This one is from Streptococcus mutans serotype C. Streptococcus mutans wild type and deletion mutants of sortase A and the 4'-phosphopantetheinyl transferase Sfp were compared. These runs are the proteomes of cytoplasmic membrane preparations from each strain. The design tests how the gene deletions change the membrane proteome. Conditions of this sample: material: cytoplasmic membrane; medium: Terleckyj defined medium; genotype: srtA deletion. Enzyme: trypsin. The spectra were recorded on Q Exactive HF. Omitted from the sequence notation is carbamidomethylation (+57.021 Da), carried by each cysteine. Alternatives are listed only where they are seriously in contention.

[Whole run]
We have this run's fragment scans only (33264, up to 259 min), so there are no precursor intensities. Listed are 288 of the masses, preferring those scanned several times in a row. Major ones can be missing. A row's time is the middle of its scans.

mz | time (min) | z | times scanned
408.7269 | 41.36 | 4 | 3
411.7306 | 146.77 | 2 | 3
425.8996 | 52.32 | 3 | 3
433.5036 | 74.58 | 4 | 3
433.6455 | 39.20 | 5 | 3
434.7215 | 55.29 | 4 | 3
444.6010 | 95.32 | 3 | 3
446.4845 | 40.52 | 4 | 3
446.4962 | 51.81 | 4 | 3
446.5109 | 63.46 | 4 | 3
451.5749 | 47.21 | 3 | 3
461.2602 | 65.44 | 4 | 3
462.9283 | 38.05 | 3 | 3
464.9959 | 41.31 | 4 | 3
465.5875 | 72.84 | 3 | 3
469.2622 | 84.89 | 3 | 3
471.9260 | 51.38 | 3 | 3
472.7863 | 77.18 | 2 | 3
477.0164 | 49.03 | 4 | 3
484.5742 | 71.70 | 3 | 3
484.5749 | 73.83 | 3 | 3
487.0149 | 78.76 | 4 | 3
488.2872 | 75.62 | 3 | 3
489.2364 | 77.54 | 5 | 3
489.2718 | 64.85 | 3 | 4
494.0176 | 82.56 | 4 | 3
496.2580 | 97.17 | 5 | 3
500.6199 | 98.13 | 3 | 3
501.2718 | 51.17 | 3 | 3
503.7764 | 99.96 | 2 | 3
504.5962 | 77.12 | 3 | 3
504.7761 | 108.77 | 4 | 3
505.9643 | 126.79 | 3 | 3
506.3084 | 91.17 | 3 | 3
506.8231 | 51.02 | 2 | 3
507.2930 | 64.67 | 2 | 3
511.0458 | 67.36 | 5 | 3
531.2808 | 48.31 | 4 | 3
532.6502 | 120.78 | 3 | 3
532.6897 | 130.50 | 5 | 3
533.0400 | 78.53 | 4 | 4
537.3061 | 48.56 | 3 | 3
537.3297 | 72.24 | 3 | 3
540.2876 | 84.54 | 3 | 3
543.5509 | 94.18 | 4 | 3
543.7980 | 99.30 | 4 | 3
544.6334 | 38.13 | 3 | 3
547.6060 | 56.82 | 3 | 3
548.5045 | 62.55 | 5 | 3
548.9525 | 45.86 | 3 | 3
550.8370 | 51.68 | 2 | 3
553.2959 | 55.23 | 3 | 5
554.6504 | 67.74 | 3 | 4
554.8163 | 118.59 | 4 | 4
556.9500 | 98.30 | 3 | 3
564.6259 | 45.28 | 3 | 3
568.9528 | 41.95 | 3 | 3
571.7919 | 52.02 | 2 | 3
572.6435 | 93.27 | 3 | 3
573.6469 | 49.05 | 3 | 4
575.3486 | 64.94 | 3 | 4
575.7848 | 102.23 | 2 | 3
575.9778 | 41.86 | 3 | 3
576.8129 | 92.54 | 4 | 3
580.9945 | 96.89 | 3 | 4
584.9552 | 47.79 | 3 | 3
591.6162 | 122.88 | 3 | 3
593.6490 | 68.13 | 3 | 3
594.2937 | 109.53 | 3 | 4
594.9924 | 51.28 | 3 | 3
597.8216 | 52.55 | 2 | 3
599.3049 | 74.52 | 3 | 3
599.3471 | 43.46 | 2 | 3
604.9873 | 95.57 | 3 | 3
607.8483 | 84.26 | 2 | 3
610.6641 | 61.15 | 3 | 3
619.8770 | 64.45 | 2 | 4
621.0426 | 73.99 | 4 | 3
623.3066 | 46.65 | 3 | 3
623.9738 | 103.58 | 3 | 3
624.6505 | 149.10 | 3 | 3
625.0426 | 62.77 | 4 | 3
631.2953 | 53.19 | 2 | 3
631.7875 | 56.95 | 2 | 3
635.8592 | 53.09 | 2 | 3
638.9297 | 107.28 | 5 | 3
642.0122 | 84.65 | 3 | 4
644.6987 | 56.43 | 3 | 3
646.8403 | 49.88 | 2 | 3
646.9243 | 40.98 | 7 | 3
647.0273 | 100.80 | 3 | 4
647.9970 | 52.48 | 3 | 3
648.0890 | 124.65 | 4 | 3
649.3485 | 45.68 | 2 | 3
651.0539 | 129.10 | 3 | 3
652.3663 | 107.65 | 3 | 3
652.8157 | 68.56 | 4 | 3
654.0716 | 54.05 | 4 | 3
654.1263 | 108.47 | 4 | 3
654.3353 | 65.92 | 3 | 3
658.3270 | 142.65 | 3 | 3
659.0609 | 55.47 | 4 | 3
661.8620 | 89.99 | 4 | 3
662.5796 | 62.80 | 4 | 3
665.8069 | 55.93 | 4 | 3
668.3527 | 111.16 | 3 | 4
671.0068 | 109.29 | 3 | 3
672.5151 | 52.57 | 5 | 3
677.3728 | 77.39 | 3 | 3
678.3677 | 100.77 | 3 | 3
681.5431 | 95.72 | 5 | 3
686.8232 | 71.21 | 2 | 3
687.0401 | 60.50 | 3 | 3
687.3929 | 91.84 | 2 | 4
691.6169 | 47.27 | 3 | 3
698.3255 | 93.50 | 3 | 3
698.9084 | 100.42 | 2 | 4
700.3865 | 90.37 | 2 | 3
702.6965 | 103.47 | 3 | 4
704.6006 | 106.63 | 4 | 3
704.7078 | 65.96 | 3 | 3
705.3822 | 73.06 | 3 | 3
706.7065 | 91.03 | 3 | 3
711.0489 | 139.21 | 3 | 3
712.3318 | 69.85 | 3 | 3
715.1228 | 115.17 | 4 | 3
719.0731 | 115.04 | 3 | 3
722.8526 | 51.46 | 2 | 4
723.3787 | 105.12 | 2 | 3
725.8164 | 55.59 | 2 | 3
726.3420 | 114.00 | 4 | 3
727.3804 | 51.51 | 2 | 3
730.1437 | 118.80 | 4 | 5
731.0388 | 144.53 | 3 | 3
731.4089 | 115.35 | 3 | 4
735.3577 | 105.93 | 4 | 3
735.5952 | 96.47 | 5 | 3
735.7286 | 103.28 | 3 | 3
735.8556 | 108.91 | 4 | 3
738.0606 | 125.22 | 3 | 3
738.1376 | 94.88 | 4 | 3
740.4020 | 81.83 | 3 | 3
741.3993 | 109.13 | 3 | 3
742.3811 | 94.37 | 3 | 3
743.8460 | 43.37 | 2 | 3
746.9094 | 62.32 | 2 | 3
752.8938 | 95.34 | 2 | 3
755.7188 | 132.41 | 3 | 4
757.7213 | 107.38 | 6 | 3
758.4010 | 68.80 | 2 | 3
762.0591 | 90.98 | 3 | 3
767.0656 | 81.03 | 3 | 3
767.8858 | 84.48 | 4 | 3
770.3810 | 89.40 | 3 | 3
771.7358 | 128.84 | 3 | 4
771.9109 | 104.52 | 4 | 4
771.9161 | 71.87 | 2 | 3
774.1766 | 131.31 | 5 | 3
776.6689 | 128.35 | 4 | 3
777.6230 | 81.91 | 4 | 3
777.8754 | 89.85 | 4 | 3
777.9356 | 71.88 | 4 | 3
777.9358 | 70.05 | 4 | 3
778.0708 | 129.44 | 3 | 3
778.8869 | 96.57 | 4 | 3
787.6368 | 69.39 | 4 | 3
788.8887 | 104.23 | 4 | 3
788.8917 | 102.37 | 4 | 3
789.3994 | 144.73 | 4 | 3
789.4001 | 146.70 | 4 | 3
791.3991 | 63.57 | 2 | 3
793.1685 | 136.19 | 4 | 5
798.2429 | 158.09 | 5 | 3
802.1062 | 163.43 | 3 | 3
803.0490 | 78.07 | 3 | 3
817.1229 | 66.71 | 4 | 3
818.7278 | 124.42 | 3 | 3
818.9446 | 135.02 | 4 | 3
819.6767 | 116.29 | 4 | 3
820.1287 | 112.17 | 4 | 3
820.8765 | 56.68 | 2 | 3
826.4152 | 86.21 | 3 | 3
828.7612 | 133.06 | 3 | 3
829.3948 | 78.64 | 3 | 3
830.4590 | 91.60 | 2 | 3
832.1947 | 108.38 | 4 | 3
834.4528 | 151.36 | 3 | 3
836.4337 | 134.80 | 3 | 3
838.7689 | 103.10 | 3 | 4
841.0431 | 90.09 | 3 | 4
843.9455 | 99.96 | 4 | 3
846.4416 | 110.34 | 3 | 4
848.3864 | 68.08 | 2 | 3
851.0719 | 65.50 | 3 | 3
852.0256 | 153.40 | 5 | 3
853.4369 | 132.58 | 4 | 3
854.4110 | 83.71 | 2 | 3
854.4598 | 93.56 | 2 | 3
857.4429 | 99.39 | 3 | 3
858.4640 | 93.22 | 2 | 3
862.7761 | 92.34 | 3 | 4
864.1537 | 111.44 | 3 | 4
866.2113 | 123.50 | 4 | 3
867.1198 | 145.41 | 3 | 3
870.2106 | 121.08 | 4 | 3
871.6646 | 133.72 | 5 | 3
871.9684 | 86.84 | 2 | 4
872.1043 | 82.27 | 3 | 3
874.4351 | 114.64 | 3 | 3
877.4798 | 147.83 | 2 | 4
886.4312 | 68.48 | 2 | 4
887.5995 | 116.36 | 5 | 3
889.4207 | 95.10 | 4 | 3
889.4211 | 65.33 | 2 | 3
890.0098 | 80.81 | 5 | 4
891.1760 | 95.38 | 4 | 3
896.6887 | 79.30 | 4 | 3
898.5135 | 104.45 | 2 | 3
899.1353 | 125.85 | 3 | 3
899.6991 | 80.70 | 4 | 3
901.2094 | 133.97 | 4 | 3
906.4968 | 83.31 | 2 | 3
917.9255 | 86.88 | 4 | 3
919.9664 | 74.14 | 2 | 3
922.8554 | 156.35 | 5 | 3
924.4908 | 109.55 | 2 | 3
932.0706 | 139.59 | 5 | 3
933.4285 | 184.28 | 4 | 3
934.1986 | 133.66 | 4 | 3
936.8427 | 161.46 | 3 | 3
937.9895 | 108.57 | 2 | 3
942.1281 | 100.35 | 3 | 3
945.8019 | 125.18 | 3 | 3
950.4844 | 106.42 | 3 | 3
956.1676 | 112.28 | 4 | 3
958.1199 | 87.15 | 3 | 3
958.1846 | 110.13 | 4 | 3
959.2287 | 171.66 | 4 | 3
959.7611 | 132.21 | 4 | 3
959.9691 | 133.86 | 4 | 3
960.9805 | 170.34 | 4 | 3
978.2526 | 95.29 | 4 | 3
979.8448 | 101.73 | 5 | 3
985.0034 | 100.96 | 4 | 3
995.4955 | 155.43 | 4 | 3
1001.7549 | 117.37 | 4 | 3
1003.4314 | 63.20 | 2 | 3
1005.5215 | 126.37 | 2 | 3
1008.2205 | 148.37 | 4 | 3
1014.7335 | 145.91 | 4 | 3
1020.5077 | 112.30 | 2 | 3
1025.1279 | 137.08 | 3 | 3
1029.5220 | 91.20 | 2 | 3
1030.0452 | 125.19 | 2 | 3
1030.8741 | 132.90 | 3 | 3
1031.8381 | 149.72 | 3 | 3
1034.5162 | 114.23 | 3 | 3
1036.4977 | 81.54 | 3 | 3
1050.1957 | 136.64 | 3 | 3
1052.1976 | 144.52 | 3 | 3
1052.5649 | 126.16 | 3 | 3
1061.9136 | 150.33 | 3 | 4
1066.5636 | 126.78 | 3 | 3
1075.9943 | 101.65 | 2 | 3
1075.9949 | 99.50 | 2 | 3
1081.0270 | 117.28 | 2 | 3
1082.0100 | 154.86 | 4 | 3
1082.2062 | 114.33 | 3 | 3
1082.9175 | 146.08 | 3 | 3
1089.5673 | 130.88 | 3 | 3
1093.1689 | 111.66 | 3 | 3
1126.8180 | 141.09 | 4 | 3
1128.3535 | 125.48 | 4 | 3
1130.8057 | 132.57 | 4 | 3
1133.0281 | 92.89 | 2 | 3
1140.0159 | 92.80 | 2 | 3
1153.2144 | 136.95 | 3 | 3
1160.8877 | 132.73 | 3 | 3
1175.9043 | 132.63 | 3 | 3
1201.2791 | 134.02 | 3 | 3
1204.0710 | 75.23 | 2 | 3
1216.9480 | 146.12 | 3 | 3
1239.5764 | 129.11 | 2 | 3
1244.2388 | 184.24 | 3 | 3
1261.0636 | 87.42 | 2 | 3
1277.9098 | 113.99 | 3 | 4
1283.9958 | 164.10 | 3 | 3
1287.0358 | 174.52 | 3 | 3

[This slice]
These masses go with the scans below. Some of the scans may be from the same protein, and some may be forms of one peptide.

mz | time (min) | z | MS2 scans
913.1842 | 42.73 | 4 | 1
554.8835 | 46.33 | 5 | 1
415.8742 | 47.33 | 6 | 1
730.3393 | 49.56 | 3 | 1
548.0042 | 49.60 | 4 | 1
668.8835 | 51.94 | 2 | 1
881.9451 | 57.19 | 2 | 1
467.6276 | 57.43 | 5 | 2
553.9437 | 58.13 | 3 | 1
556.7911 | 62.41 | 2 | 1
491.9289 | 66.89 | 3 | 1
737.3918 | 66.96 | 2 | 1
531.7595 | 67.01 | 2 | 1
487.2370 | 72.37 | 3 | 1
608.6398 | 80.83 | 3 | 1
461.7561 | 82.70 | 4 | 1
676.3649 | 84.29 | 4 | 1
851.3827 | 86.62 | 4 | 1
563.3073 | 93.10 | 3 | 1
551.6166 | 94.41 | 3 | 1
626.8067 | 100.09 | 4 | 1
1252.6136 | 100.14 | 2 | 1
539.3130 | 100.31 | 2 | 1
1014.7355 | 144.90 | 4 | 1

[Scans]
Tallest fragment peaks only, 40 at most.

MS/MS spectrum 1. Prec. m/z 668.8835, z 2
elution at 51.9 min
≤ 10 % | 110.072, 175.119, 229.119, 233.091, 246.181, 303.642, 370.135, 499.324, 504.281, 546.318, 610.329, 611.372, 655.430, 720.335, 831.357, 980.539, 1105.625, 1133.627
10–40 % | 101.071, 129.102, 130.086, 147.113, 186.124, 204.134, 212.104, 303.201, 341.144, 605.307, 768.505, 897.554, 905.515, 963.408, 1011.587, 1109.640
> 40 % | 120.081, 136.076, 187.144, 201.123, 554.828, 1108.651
Proposed peptide: DLPNELRPVVGK
P(correct): 99%
Explained peaks: 129.102 is y1-H2O; 130.086 is y1-NH3; 147.113 is y1; 186.124 is y2-H2O; 201.123 is a2; 204.134 is y2; 212.104 is int PN; 229.119 is b2; 303.201 is y3; 341.144 is int PNE; 499.324 is y5; 546.318 is y10-NH3 2+; 554.828 is y10 2+; 610.329 is int PNELR; 611.372 is y11 2+; 655.430 is y6; 768.505 is y7; 897.554 is y8; 1011.587 is y9; 1108.651 is y10; 1133.627 is b10

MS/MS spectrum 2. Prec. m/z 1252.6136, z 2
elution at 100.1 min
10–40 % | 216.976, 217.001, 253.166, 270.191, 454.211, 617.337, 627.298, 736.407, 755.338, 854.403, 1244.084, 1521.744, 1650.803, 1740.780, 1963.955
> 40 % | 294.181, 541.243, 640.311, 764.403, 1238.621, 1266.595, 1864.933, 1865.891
Proposed peptide: LRPSYFPFTEPSVEVDVSCFK
P(correct): 99%
Explained peaks: 253.166 is b2-NH3; 270.191 is b2; 294.181 is y2; 454.211 is y3; 541.243 is y4; 617.337 is b5; 627.298 is int PSVEVD; 640.311 is y5; 736.407 is a6; 755.338 is y6; 764.403 is b6; 854.403 is y7; 1238.621 is b10; 1244.084 is prec-NH3 2+; 1266.595 is y11; 1521.744 is b13; 1650.803 is b14; 1740.780 is y15; 1864.933 is b16; 1963.955 is b17

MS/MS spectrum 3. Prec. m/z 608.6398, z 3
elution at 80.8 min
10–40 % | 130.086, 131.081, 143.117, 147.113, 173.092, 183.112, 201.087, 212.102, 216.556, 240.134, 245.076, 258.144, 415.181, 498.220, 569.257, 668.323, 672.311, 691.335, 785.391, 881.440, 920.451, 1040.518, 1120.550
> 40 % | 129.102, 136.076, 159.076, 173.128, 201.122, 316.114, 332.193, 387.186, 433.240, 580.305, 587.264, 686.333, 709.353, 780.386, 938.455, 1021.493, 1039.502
Proposed peptide: TGLDEAVVTGTAEFTGQK
P(correct): 99%
Explained peaks: 129.102 is y1-H2O; 130.086 is y1-NH3; 131.081 is a2; 147.113 is y1; 159.076 is b2; 173.092 is int TA; 173.128 is int VT-CO; 183.112 is int VT-H2O; 201.087 is int EA; 201.122 is int VT; 245.076 is int DE; 258.144 is y2-NH3; 316.114 is int DEA; 332.193 is y3; 387.186 is b4; 415.181 is int GLDE; 433.240 is y4; 498.220 is b5-H2O; 569.257 is b6-H2O; 580.305 is y5; 587.264 is b6; 668.323 is b7-H2O; 686.333 is b7; 691.335 is y6-H2O; 709.353 is y6; 780.386 is y7; 881.440 is y8; 920.451 is y9-H2O; 938.455 is y9; 1021.493 is y10-H2O; 1039.502 is y10; 1120.550 is y11-H2O

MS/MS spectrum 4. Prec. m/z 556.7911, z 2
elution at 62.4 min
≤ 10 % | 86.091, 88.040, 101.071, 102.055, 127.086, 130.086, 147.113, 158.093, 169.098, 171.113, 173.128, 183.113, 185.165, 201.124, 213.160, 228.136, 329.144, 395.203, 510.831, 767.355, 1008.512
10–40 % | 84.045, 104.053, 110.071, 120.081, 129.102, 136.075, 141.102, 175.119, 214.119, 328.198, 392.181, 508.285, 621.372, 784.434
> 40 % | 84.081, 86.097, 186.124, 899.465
Proposed peptide: NVDYLLYGR
P(correct): 99%
Explained peaks: 86.097 is immonium L/I; 88.040 is immonium D; 136.075 is immonium Y; 158.093 is y1-NH3; 175.119 is y1; 186.124 is a2; 214.119 is b2; 329.144 is b3; 392.181 is int DYL; 395.203 is y3; 508.285 is y4; 621.372 is y5; 784.434 is y6; 899.465 is y7

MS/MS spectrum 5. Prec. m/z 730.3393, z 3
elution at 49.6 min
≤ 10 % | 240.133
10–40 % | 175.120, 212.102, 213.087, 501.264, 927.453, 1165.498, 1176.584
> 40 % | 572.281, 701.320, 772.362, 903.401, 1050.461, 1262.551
Proposed peptide: KDEKPNQSPDFMAEYYAR
P(correct): 99%
Explained peaks: 175.120 is y1; 212.102 is int PN; 213.087 is int PD; 501.264 is b4; 572.281 is y4; 701.320 is y5; 772.362 is y6; 903.401 is y7; 927.453 is b8; 1050.461 is y8; 1165.498 is y9; 1262.551 is y10

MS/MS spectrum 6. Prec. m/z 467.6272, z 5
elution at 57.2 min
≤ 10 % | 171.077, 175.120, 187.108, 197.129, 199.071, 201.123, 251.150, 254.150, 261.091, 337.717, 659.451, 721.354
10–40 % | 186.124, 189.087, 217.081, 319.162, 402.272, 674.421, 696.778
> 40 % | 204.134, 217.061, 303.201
Proposed peptide: DTDDATHSHQFHQIEGLVVGK
P(correct): 90%
Explained peaks: 186.124 is y2-H2O; 187.108 is y2-NH3; 189.087 is a2; 199.071 is b2-H2O; 204.134 is y2; 217.081 is b2; 303.201 is y3; 402.272 is y4; 696.778 is b12 2+

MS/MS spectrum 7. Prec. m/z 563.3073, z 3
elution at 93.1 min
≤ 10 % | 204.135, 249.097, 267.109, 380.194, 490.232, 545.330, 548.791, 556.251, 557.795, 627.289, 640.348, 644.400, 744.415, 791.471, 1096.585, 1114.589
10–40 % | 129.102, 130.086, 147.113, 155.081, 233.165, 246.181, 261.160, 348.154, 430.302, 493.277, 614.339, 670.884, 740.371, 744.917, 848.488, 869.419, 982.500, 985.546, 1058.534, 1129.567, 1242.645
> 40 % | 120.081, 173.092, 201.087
Proposed peptide: AEFLLEHGFVDAIVK
P(correct): 99%
Explained peaks: 120.081 is immonium F; 129.102 is y1-H2O; 130.086 is y1-NH3; 147.113 is y1; 173.092 is a2; 201.087 is b2; 233.165 is int FL-CO; 246.181 is y2; 249.097 is int EH-H2O; 261.160 is int FL; 267.109 is int EH; 348.154 is b3; 380.194 is int LEH; 430.302 is y4; 493.277 is y9 2+; 545.330 is y5; 548.791 is y10-H2O 2+; 557.795 is y10 2+; 614.339 is y11 2+; 644.400 is y6; 670.884 is y12 2+; 744.415 is y13 2+; 744.917 is y13 2+ 13C; 791.471 is y7; 848.488 is y8; 985.546 is y9; 1096.585 is y10-H2O; 1114.589 is y10

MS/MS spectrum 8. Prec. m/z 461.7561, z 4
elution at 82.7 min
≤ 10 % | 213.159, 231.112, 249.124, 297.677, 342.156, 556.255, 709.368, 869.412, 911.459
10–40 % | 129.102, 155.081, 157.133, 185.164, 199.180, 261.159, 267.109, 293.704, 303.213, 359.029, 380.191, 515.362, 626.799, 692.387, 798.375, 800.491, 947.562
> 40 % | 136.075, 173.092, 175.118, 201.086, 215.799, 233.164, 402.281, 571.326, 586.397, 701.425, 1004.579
Against scan 7, this peptide measures about 156.10 Da heavier. Shared peaks include scan 7's b2. Moved by the same mass: scan 7's y1 to 303.213 (y2 here), y2 to 402.281 (y3 here), y4 to 586.397 (y5 here), y5 to 701.425 (y6 here), y6 to 800.491 (y7 here).
Proposed peptide: AEFLLEHGFVDAIVKR
P(correct): 99%
Explained peaks: 173.092 is a2; 175.118 is y1; 185.164 is int IV-CO; 201.086 is b2; 213.159 is int IV; 233.164 is int FL-CO; 261.159 is int FL; 267.109 is int EH; 293.704 is y5 2+; 303.213 is y2; 342.156 is int HGF; 380.191 is int LEH; 402.281 is y3; 515.362 is y4; 571.326 is y10 2+; 586.397 is y5; 692.387 is y12 2+; 701.425 is y6; 800.491 is y7; 947.562 is y8; 1004.579 is y9

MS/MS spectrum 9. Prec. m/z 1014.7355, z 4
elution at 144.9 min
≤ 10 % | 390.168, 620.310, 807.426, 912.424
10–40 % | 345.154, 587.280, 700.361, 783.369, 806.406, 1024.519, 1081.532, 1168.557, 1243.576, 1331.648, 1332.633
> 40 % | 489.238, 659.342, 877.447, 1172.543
Proposed peptide: TGWIEILGAGMVHPSVLEMSGVDSEEYSGFAFGLGQER
P(correct): 90%
Explained peaks: 345.154 is b3; 489.238 is y4; 587.280 is b5; 659.342 is y6; 700.361 is b6; 806.406 is y7; 877.447 is y8; 1024.519 is y9; 1081.532 is y10; 1168.557 is y11; 1331.648 is y12

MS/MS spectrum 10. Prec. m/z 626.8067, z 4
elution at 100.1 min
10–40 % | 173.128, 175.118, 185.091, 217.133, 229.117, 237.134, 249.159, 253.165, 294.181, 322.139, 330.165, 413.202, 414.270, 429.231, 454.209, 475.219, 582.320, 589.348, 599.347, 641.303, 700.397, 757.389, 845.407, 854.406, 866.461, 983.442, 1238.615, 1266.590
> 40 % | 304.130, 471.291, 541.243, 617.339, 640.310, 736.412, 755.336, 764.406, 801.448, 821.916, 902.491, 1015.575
Same neutral mass as scan 2, in a different charge state and at about the same time. Recurring here: scan 2's b10, y2, y3, y4, y5, y6, y7 and y11.
Proposed peptide: LRPSYFPFTEPSVEVDVSCFK
P(correct): 99%
Explained peaks: 175.118 is b3-H2O 2+; 185.091 is int PS; 229.117 is int VE; 253.165 is b2-NH3; 294.181 is y2; 413.202 is int EPSV; 454.209 is y3; 475.219 is int PFTE; 541.243 is y4; 617.339 is b5; 640.310 is y5; 736.412 is a6; 755.336 is y6; 764.406 is b6; 854.406 is y7; 983.442 is y8; 1238.615 is b10; 1266.590 is y11

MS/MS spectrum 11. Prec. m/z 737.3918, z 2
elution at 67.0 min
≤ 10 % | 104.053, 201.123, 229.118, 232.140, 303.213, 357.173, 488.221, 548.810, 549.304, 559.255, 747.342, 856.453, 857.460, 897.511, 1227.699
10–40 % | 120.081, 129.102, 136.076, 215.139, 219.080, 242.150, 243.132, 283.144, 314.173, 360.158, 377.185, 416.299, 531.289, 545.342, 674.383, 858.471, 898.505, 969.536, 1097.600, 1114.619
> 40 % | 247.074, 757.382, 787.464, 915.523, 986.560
Proposed peptide: MDLQAQLEELRK
P(correct): 99%
Explained peaks: 104.053 is immonium M; 129.102 is y1-H2O; 201.123 is int DL-CO; 215.139 is int LE-CO; 219.080 is a2; 229.118 is int DL; 242.150 is int LQ; 243.132 is int LE; 247.074 is b2; 303.213 is y2; 360.158 is b3; 416.299 is y3; 488.221 is b4; 545.342 is y4; 548.810 is y9-H2O 2+; 549.304 is y9-NH3 2+; 559.255 is b5; 674.383 is y5; 787.464 is y6; 897.511 is y7-H2O; 898.505 is y7-NH3; 915.523 is y7; 969.536 is y8-NH3; 986.560 is y8; 1097.600 is y9-NH3; 1114.619 is y9; 1227.699 is y10

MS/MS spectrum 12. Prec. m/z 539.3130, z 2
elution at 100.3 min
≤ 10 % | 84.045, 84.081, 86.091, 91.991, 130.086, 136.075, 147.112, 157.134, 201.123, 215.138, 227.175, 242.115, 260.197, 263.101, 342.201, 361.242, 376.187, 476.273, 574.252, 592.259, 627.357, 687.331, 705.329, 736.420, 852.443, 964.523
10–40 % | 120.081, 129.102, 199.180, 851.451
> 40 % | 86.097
Proposed peptide: LLDFLDTIK
P(correct): 99%
Explained peaks: 84.081 is immonium K-NH3; 86.097 is immonium L/I; 120.081 is immonium F; 129.102 is y1-H2O; 130.086 is y1-NH3; 147.112 is y1; 199.180 is a2; 215.138 is int TI; 227.175 is b2; 260.197 is y2; 263.101 is int DF; 342.201 is b3; 361.242 is y3; 376.187 is int LDF; 476.273 is y4; 736.420 is y6; 851.451 is y7; 964.523 is y8

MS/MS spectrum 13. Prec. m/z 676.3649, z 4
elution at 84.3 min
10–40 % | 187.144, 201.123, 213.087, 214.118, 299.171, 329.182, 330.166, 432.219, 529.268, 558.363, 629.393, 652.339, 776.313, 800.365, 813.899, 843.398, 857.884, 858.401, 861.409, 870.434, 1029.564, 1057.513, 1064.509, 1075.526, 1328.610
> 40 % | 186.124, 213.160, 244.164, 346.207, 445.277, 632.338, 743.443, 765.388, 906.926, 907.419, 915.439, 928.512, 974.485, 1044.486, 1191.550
Proposed peptide: VIPDAPHETLLTLDASTGQNALVQAK
P(correct): 90%
Explained peaks: 201.123 is y2-NH3; 213.160 is b2; 299.171 is int NAL; 329.182 is y3-NH3; 330.166 is int TLD; 346.207 is y3; 445.277 is y4; 558.363 is y5; 629.393 is y6; 743.443 is y7; 928.512 is y9; 1029.564 is y10

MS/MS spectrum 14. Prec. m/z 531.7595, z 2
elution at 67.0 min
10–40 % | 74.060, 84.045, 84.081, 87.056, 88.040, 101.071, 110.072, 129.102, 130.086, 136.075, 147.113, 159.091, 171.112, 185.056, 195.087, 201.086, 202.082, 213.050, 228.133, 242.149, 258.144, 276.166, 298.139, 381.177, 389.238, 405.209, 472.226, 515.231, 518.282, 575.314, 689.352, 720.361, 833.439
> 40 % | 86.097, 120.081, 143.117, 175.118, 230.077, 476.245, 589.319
Proposed peptide: DNLMAELEK
P(correct): 99%
Explained peaks: 84.045 is immonium E-H2O; 84.081 is immonium K-NH3; 86.097 is immonium L/I; 87.056 is immonium N; 88.040 is a1; 129.102 is y1-H2O; 130.086 is y1-NH3; 147.113 is y1; 202.082 is a2; 213.050 is b2-NH3; 230.077 is b2; 258.144 is y2-H2O; 389.238 is y3; 518.282 is y4; 589.319 is y5; 720.361 is y6; 833.439 is y7
Likely interfering peptide: AVGLAATDGFNVAETR (3+), giving 171.112 is b2; 175.118 is y1; 228.133 is b3; 276.166 is y2; 405.209 is y3; 476.245 is y4; 575.314 is y5; 689.352 is y6

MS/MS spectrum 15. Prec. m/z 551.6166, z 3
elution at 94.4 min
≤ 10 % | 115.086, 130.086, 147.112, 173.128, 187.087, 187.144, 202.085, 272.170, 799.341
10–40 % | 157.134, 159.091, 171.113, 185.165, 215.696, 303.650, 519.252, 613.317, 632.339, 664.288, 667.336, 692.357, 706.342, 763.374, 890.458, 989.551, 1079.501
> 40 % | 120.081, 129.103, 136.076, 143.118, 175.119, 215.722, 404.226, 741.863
Proposed peptide: AVAADVDILMIDTAGR, carrying a sodium ion in place of a proton (+21.982 Da) at an undetermined site
P(correct): 90%
Explained peaks: 143.118 is a2; 171.113 is b2; 175.119 is y1; 404.226 is y4; 519.252 is y5; 613.317 is y11 2+; 632.339 is y6; 664.288 is b7; 706.342 is y13 2+; 741.863 is y14 2+; 763.374 is y7; 890.458 is b9; 989.551 is y9

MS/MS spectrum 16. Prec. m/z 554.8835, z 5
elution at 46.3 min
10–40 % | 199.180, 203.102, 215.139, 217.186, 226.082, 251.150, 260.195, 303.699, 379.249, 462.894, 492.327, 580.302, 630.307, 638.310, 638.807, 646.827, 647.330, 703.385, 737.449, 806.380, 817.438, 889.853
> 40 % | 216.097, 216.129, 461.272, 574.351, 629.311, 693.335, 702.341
Proposed peptide: KTWQHLHQESQPPLNENELNSIK
P(correct): 90%
Explained peaks: 216.097 is int SQ; 251.150 is int HL; 260.195 is y2; 461.272 is y4; 574.351 is y5; 629.311 is b10-H2O 2+; 638.310 is b10 2+; 638.807 is b10 2+ 13C; 693.335 is b11-H2O 2+; 702.341 is b11 2+; 703.385 is y6; 817.438 is y7

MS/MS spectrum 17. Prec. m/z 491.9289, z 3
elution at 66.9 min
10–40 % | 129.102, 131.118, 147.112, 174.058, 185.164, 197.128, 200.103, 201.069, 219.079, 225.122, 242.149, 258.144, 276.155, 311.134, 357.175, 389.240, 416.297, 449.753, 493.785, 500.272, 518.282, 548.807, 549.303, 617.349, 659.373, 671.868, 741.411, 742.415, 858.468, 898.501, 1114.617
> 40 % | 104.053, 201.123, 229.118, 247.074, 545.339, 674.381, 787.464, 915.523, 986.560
The same neutral mass as scan 11, in a different charge state and at about the same time. The peaks in common include that scan's b2, y3, y4, y5, y6, y7, y8 and y9.
Proposed peptide: MDLQAQLEELRK
P(correct): 99%
Explained peaks: 104.053 is immonium M; 129.102 is y1-H2O; 147.112 is y1; 200.103 is int QA; 201.123 is int DL-CO; 219.079 is a2; 229.118 is int DL; 242.149 is int LQ; 247.074 is b2; 357.175 is int DLQ; 416.297 is y3; 449.753 is y7-NH3 2+; 493.785 is y8 2+; 545.339 is y4; 548.807 is y9-H2O 2+; 549.303 is y9-NH3 2+; 671.868 is y11 2+; 674.381 is y5; 787.464 is y6; 898.501 is y7-NH3; 915.523 is y7; 986.560 is y8; 1114.617 is y9

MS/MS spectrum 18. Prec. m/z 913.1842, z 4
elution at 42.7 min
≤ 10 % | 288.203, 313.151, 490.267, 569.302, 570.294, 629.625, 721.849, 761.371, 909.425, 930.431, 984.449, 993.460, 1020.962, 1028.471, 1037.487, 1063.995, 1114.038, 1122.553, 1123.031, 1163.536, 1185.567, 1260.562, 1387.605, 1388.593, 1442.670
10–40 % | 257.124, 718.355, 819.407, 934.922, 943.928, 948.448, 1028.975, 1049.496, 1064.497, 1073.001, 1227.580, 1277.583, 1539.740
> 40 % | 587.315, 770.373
Proposed peptide: QQPVQHQQEVFHSENSVAAVQNNTETMPSQQK with an M+1 precursor
P(correct): 85%
Close rivals: other (confidence 15%)
Explained peaks: 257.124 is b2; 313.151 is int PSQ; 490.267 is y4; 569.302 is y5-H2O; 570.294 is y5-NH3; 587.315 is y5; 718.355 is b6; 819.407 is y7; 930.431 is y8-H2O; 943.928 is b16-NH3 2+; 948.448 is y8; 993.460 is b17-NH3 2+; 1028.975 is b18-NH3 2+; 1037.487 is b18 2+; 1049.496 is y9; 1063.995 is b19-H2O 2+; 1064.497 is b19-NH3 2+; 1073.001 is b19 2+; 1114.038 is b20-NH3 2+; 1122.553 is b20 2+; 1163.536 is y10; 1185.567 is b10-NH3; 1260.562 is y11-NH3; 1277.583 is y11

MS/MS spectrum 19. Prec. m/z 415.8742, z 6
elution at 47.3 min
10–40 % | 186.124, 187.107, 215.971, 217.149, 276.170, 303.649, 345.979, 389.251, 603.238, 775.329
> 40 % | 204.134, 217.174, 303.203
Proposed peptide: RDTDDATHSHQFHQIEGLVVGK
P(correct): 60%
Close rivals: other (confidence 40%)
Explained peaks: 186.124 is y2-H2O; 187.107 is y2-NH3; 204.134 is y2; 303.203 is y3; 603.238 is b5; 775.329 is b7

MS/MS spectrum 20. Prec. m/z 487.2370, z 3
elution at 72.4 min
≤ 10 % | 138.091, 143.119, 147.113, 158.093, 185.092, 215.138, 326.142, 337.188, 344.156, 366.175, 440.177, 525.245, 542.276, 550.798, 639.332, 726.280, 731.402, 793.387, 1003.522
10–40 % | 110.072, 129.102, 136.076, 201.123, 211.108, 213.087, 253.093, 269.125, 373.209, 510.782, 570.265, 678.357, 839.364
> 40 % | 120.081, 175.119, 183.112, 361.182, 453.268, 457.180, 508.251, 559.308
Proposed peptide: GFHDIPDGLFGER
P(correct): 99%
Explained peaks: 110.072 is immonium H; 120.081 is immonium F; 158.093 is y1-NH3; 175.119 is y1; 185.092 is int PD-CO; 213.087 is int PD; 253.093 is int HD; 344.156 is y3-NH3; 361.182 is y3; 366.175 is int HDI; 457.180 is b4; 508.251 is y4; 570.265 is b5; 678.357 is y6; 793.387 is y7; 839.364 is b8; 1003.522 is y9

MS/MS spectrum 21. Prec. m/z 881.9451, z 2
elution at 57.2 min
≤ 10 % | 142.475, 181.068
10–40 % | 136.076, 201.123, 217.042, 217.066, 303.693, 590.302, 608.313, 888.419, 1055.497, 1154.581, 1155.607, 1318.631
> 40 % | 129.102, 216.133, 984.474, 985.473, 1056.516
Proposed peptide: KSTQATLKEM[Oxidation]SGNHSK
P(correct): 60%
Close rivals: other (confidence 40%)
Explained peaks: 129.102 is y1-H2O; 216.133 is b2; 1318.631 is y12

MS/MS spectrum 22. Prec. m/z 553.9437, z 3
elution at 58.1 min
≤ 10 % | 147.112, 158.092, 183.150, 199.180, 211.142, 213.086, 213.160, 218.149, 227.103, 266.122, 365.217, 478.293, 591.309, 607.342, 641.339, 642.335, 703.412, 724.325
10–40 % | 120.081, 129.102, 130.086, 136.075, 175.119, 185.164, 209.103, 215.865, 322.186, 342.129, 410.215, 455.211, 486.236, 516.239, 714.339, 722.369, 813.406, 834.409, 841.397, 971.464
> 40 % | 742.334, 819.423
Proposed peptide: ERETPEVPDELFAK
P(correct): 99%
Explained peaks: 120.081 is immonium F; 129.102 is y1-H2O; 130.086 is y1-NH3; 147.112 is y1; 213.086 is int PD; 218.149 is y2; 227.103 is int PE; 342.129 is int PDE; 365.217 is y3; 410.215 is y7 2+; 455.211 is int PDEL; 516.239 is b4; 607.342 is y5; 714.339 is a6; 722.369 is y6; 724.325 is b6-H2O; 742.334 is b6; 813.406 is a7; 819.423 is y7; 841.397 is b7

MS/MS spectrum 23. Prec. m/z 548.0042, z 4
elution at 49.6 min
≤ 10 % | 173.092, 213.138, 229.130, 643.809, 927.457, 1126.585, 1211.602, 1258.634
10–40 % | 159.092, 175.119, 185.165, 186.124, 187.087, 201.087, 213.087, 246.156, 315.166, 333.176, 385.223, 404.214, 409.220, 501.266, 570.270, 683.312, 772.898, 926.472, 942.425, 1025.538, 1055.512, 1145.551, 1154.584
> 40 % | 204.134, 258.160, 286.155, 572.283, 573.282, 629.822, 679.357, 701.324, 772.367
The same neutral mass as scan 5, in a different charge state and at about the same time. Recurring here: scan 5's b4, b8, y1, y4, y5 and y6.
Proposed peptide: KDEKPNQSPDFMAEYYAR
P(correct): 99%
Explained peaks: 175.119 is y1; 187.087 is b3 2+; 229.130 is y2-NH3; 246.156 is y2; 409.220 is y3; 501.266 is b4; 570.270 is b10 2+; 572.283 is y4; 643.809 is b11 2+; 683.312 is y5-H2O; 701.324 is y5; 772.367 is y6; 927.457 is b8
Likely interfering peptide: VWVIGVDRDQAAEGK (3+), giving 204.134 is y2; 286.155 is b2; 333.176 is y3; 385.223 is b3; 404.214 is y4; 1145.551 is y11; 1258.634 is y12

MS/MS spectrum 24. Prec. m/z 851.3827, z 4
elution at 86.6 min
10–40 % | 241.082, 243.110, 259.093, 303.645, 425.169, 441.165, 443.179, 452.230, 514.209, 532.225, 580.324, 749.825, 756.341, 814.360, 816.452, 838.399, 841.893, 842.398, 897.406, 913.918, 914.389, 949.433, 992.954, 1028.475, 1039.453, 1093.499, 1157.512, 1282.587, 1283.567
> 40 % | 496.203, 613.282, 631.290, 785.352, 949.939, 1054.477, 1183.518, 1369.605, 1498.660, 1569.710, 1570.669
Proposed peptide: ETETAVNQSEEEASSQIAESVESEEEKYNR
P(correct): 99%
Explained peaks: 241.082 is int EE-H2O; 243.110 is int NQ; 259.093 is int EE; 443.179 is b4-H2O; 452.230 is y3; 514.209 is b5-H2O; 532.225 is b5; 580.324 is y4; 613.282 is b6-H2O; 631.290 is b6; 749.825 is y12 2+; 785.352 is y13 2+; 838.399 is y6; 841.893 is y14 2+; 842.398 is y14 2+ 13C; 897.406 is y15-NH3 2+; 949.433 is y16 2+; 949.939 is y16 2+ 13C; 992.954 is y17 2+; 1028.475 is y18 2+; 1054.477 is y8; 1157.512 is y20 2+; 1183.518 is y9; 1282.587 is y10; 1369.605 is y11; 1498.660 is y12; 1569.710 is y13

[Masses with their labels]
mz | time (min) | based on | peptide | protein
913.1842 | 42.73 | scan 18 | QQPVQHQQEVFHSENSVAAVQNNTETMPSQQK with an M+1 precursor | ftsY
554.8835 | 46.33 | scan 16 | KTWQHLHQESQPPLNENELNSIK | coaA
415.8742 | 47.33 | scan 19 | RDTDDATHSHQFHQIEGLVVGK (uncertain) | pheS, if the peptide is right
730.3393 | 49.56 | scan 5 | KDEKPNQSPDFMAEYYAR | ftsY
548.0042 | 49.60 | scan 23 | KDEKPNQSPDFMAEYYAR | ftsY
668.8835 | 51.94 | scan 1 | DLPNELRPVVGK | pheS
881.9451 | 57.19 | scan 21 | KSTQATLKEM[Oxidation]SGNHSK (uncertain) | pheS, if the peptide is right
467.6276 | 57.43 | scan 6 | DTDDATHSHQFHQIEGLVVGK | pheS
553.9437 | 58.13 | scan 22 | ERETPEVPDELFAK | accD
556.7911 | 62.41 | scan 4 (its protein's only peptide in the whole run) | NVDYLLYGR | fni (rests on one peptide)
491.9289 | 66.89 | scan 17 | MDLQAQLEELRK | pheS
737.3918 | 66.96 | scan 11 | MDLQAQLEELRK | pheS
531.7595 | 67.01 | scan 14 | DNLMAELEK | ftsY
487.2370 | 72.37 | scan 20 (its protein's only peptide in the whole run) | GFHDIPDGLFGER | DUF1912 family protein (A0AAX1K3G7) (rests on one peptide)
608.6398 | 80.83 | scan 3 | TGLDEAVVTGTAEFTGQK | accD
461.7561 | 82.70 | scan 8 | AEFLLEHGFVDAIVKR | accD
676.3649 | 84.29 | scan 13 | VIPDAPHETLLTLDASTGQNALVQAK | ftsY
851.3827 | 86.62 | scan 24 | ETETAVNQSEEEASSQIAESVESEEEKYNR | ftsY
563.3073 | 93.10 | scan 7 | AEFLLEHGFVDAIVK | accD
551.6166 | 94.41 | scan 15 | AVAADVDILMIDTAGR with a sodium ion in place of a proton (+21.982 Da); the site is not settled | ftsY
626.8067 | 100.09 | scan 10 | LRPSYFPFTEPSVEVDVSCFK | pheS
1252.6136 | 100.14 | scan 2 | LRPSYFPFTEPSVEVDVSCFK | pheS
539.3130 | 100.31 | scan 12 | LLDFLDTIK | coaA
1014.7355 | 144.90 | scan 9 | TGWIEILGAGMVHPSVLEMSGVDSEEYSGFAFGLGQER | pheS (or a close relative)

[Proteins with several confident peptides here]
- Scans 1, 2, 6, 9, 10, 11 and 17: 5 peptides of Phenylalanine--tRNA ligase alpha subunit (pheS, Q8CWX1). These scans cover residues 1-12, 52-63, 205-225, 252-272 and 284-321 of its 347 residues. 1 of the peptides could also come from a close relative. Scans 19 and 21 may belong here too.
- Scans 3, 7, 8 and 22: 4 peptides of Acetyl-coenzyme A carboxylase carboxyl transferase subunit beta (accD, A0AAX1K383). These scans cover residues 24-37, 109-126 and 255-270 of its 288 residues.
- Scans 5, 13, 14, 15, 18, 23 and 24: 6 peptides of Signal recognition particle receptor FtsY (ftsY, Q8CWX8). These scans cover residues 91-140, 170-199, 372-387, 392-400 and 408-433 of its 498 residues.
- Scans 12 and 16: 2 peptides of Pantothenate kinase (coaA, Q8DU31). These scans cover residues 14-36 and 152-160 of its 306 residues.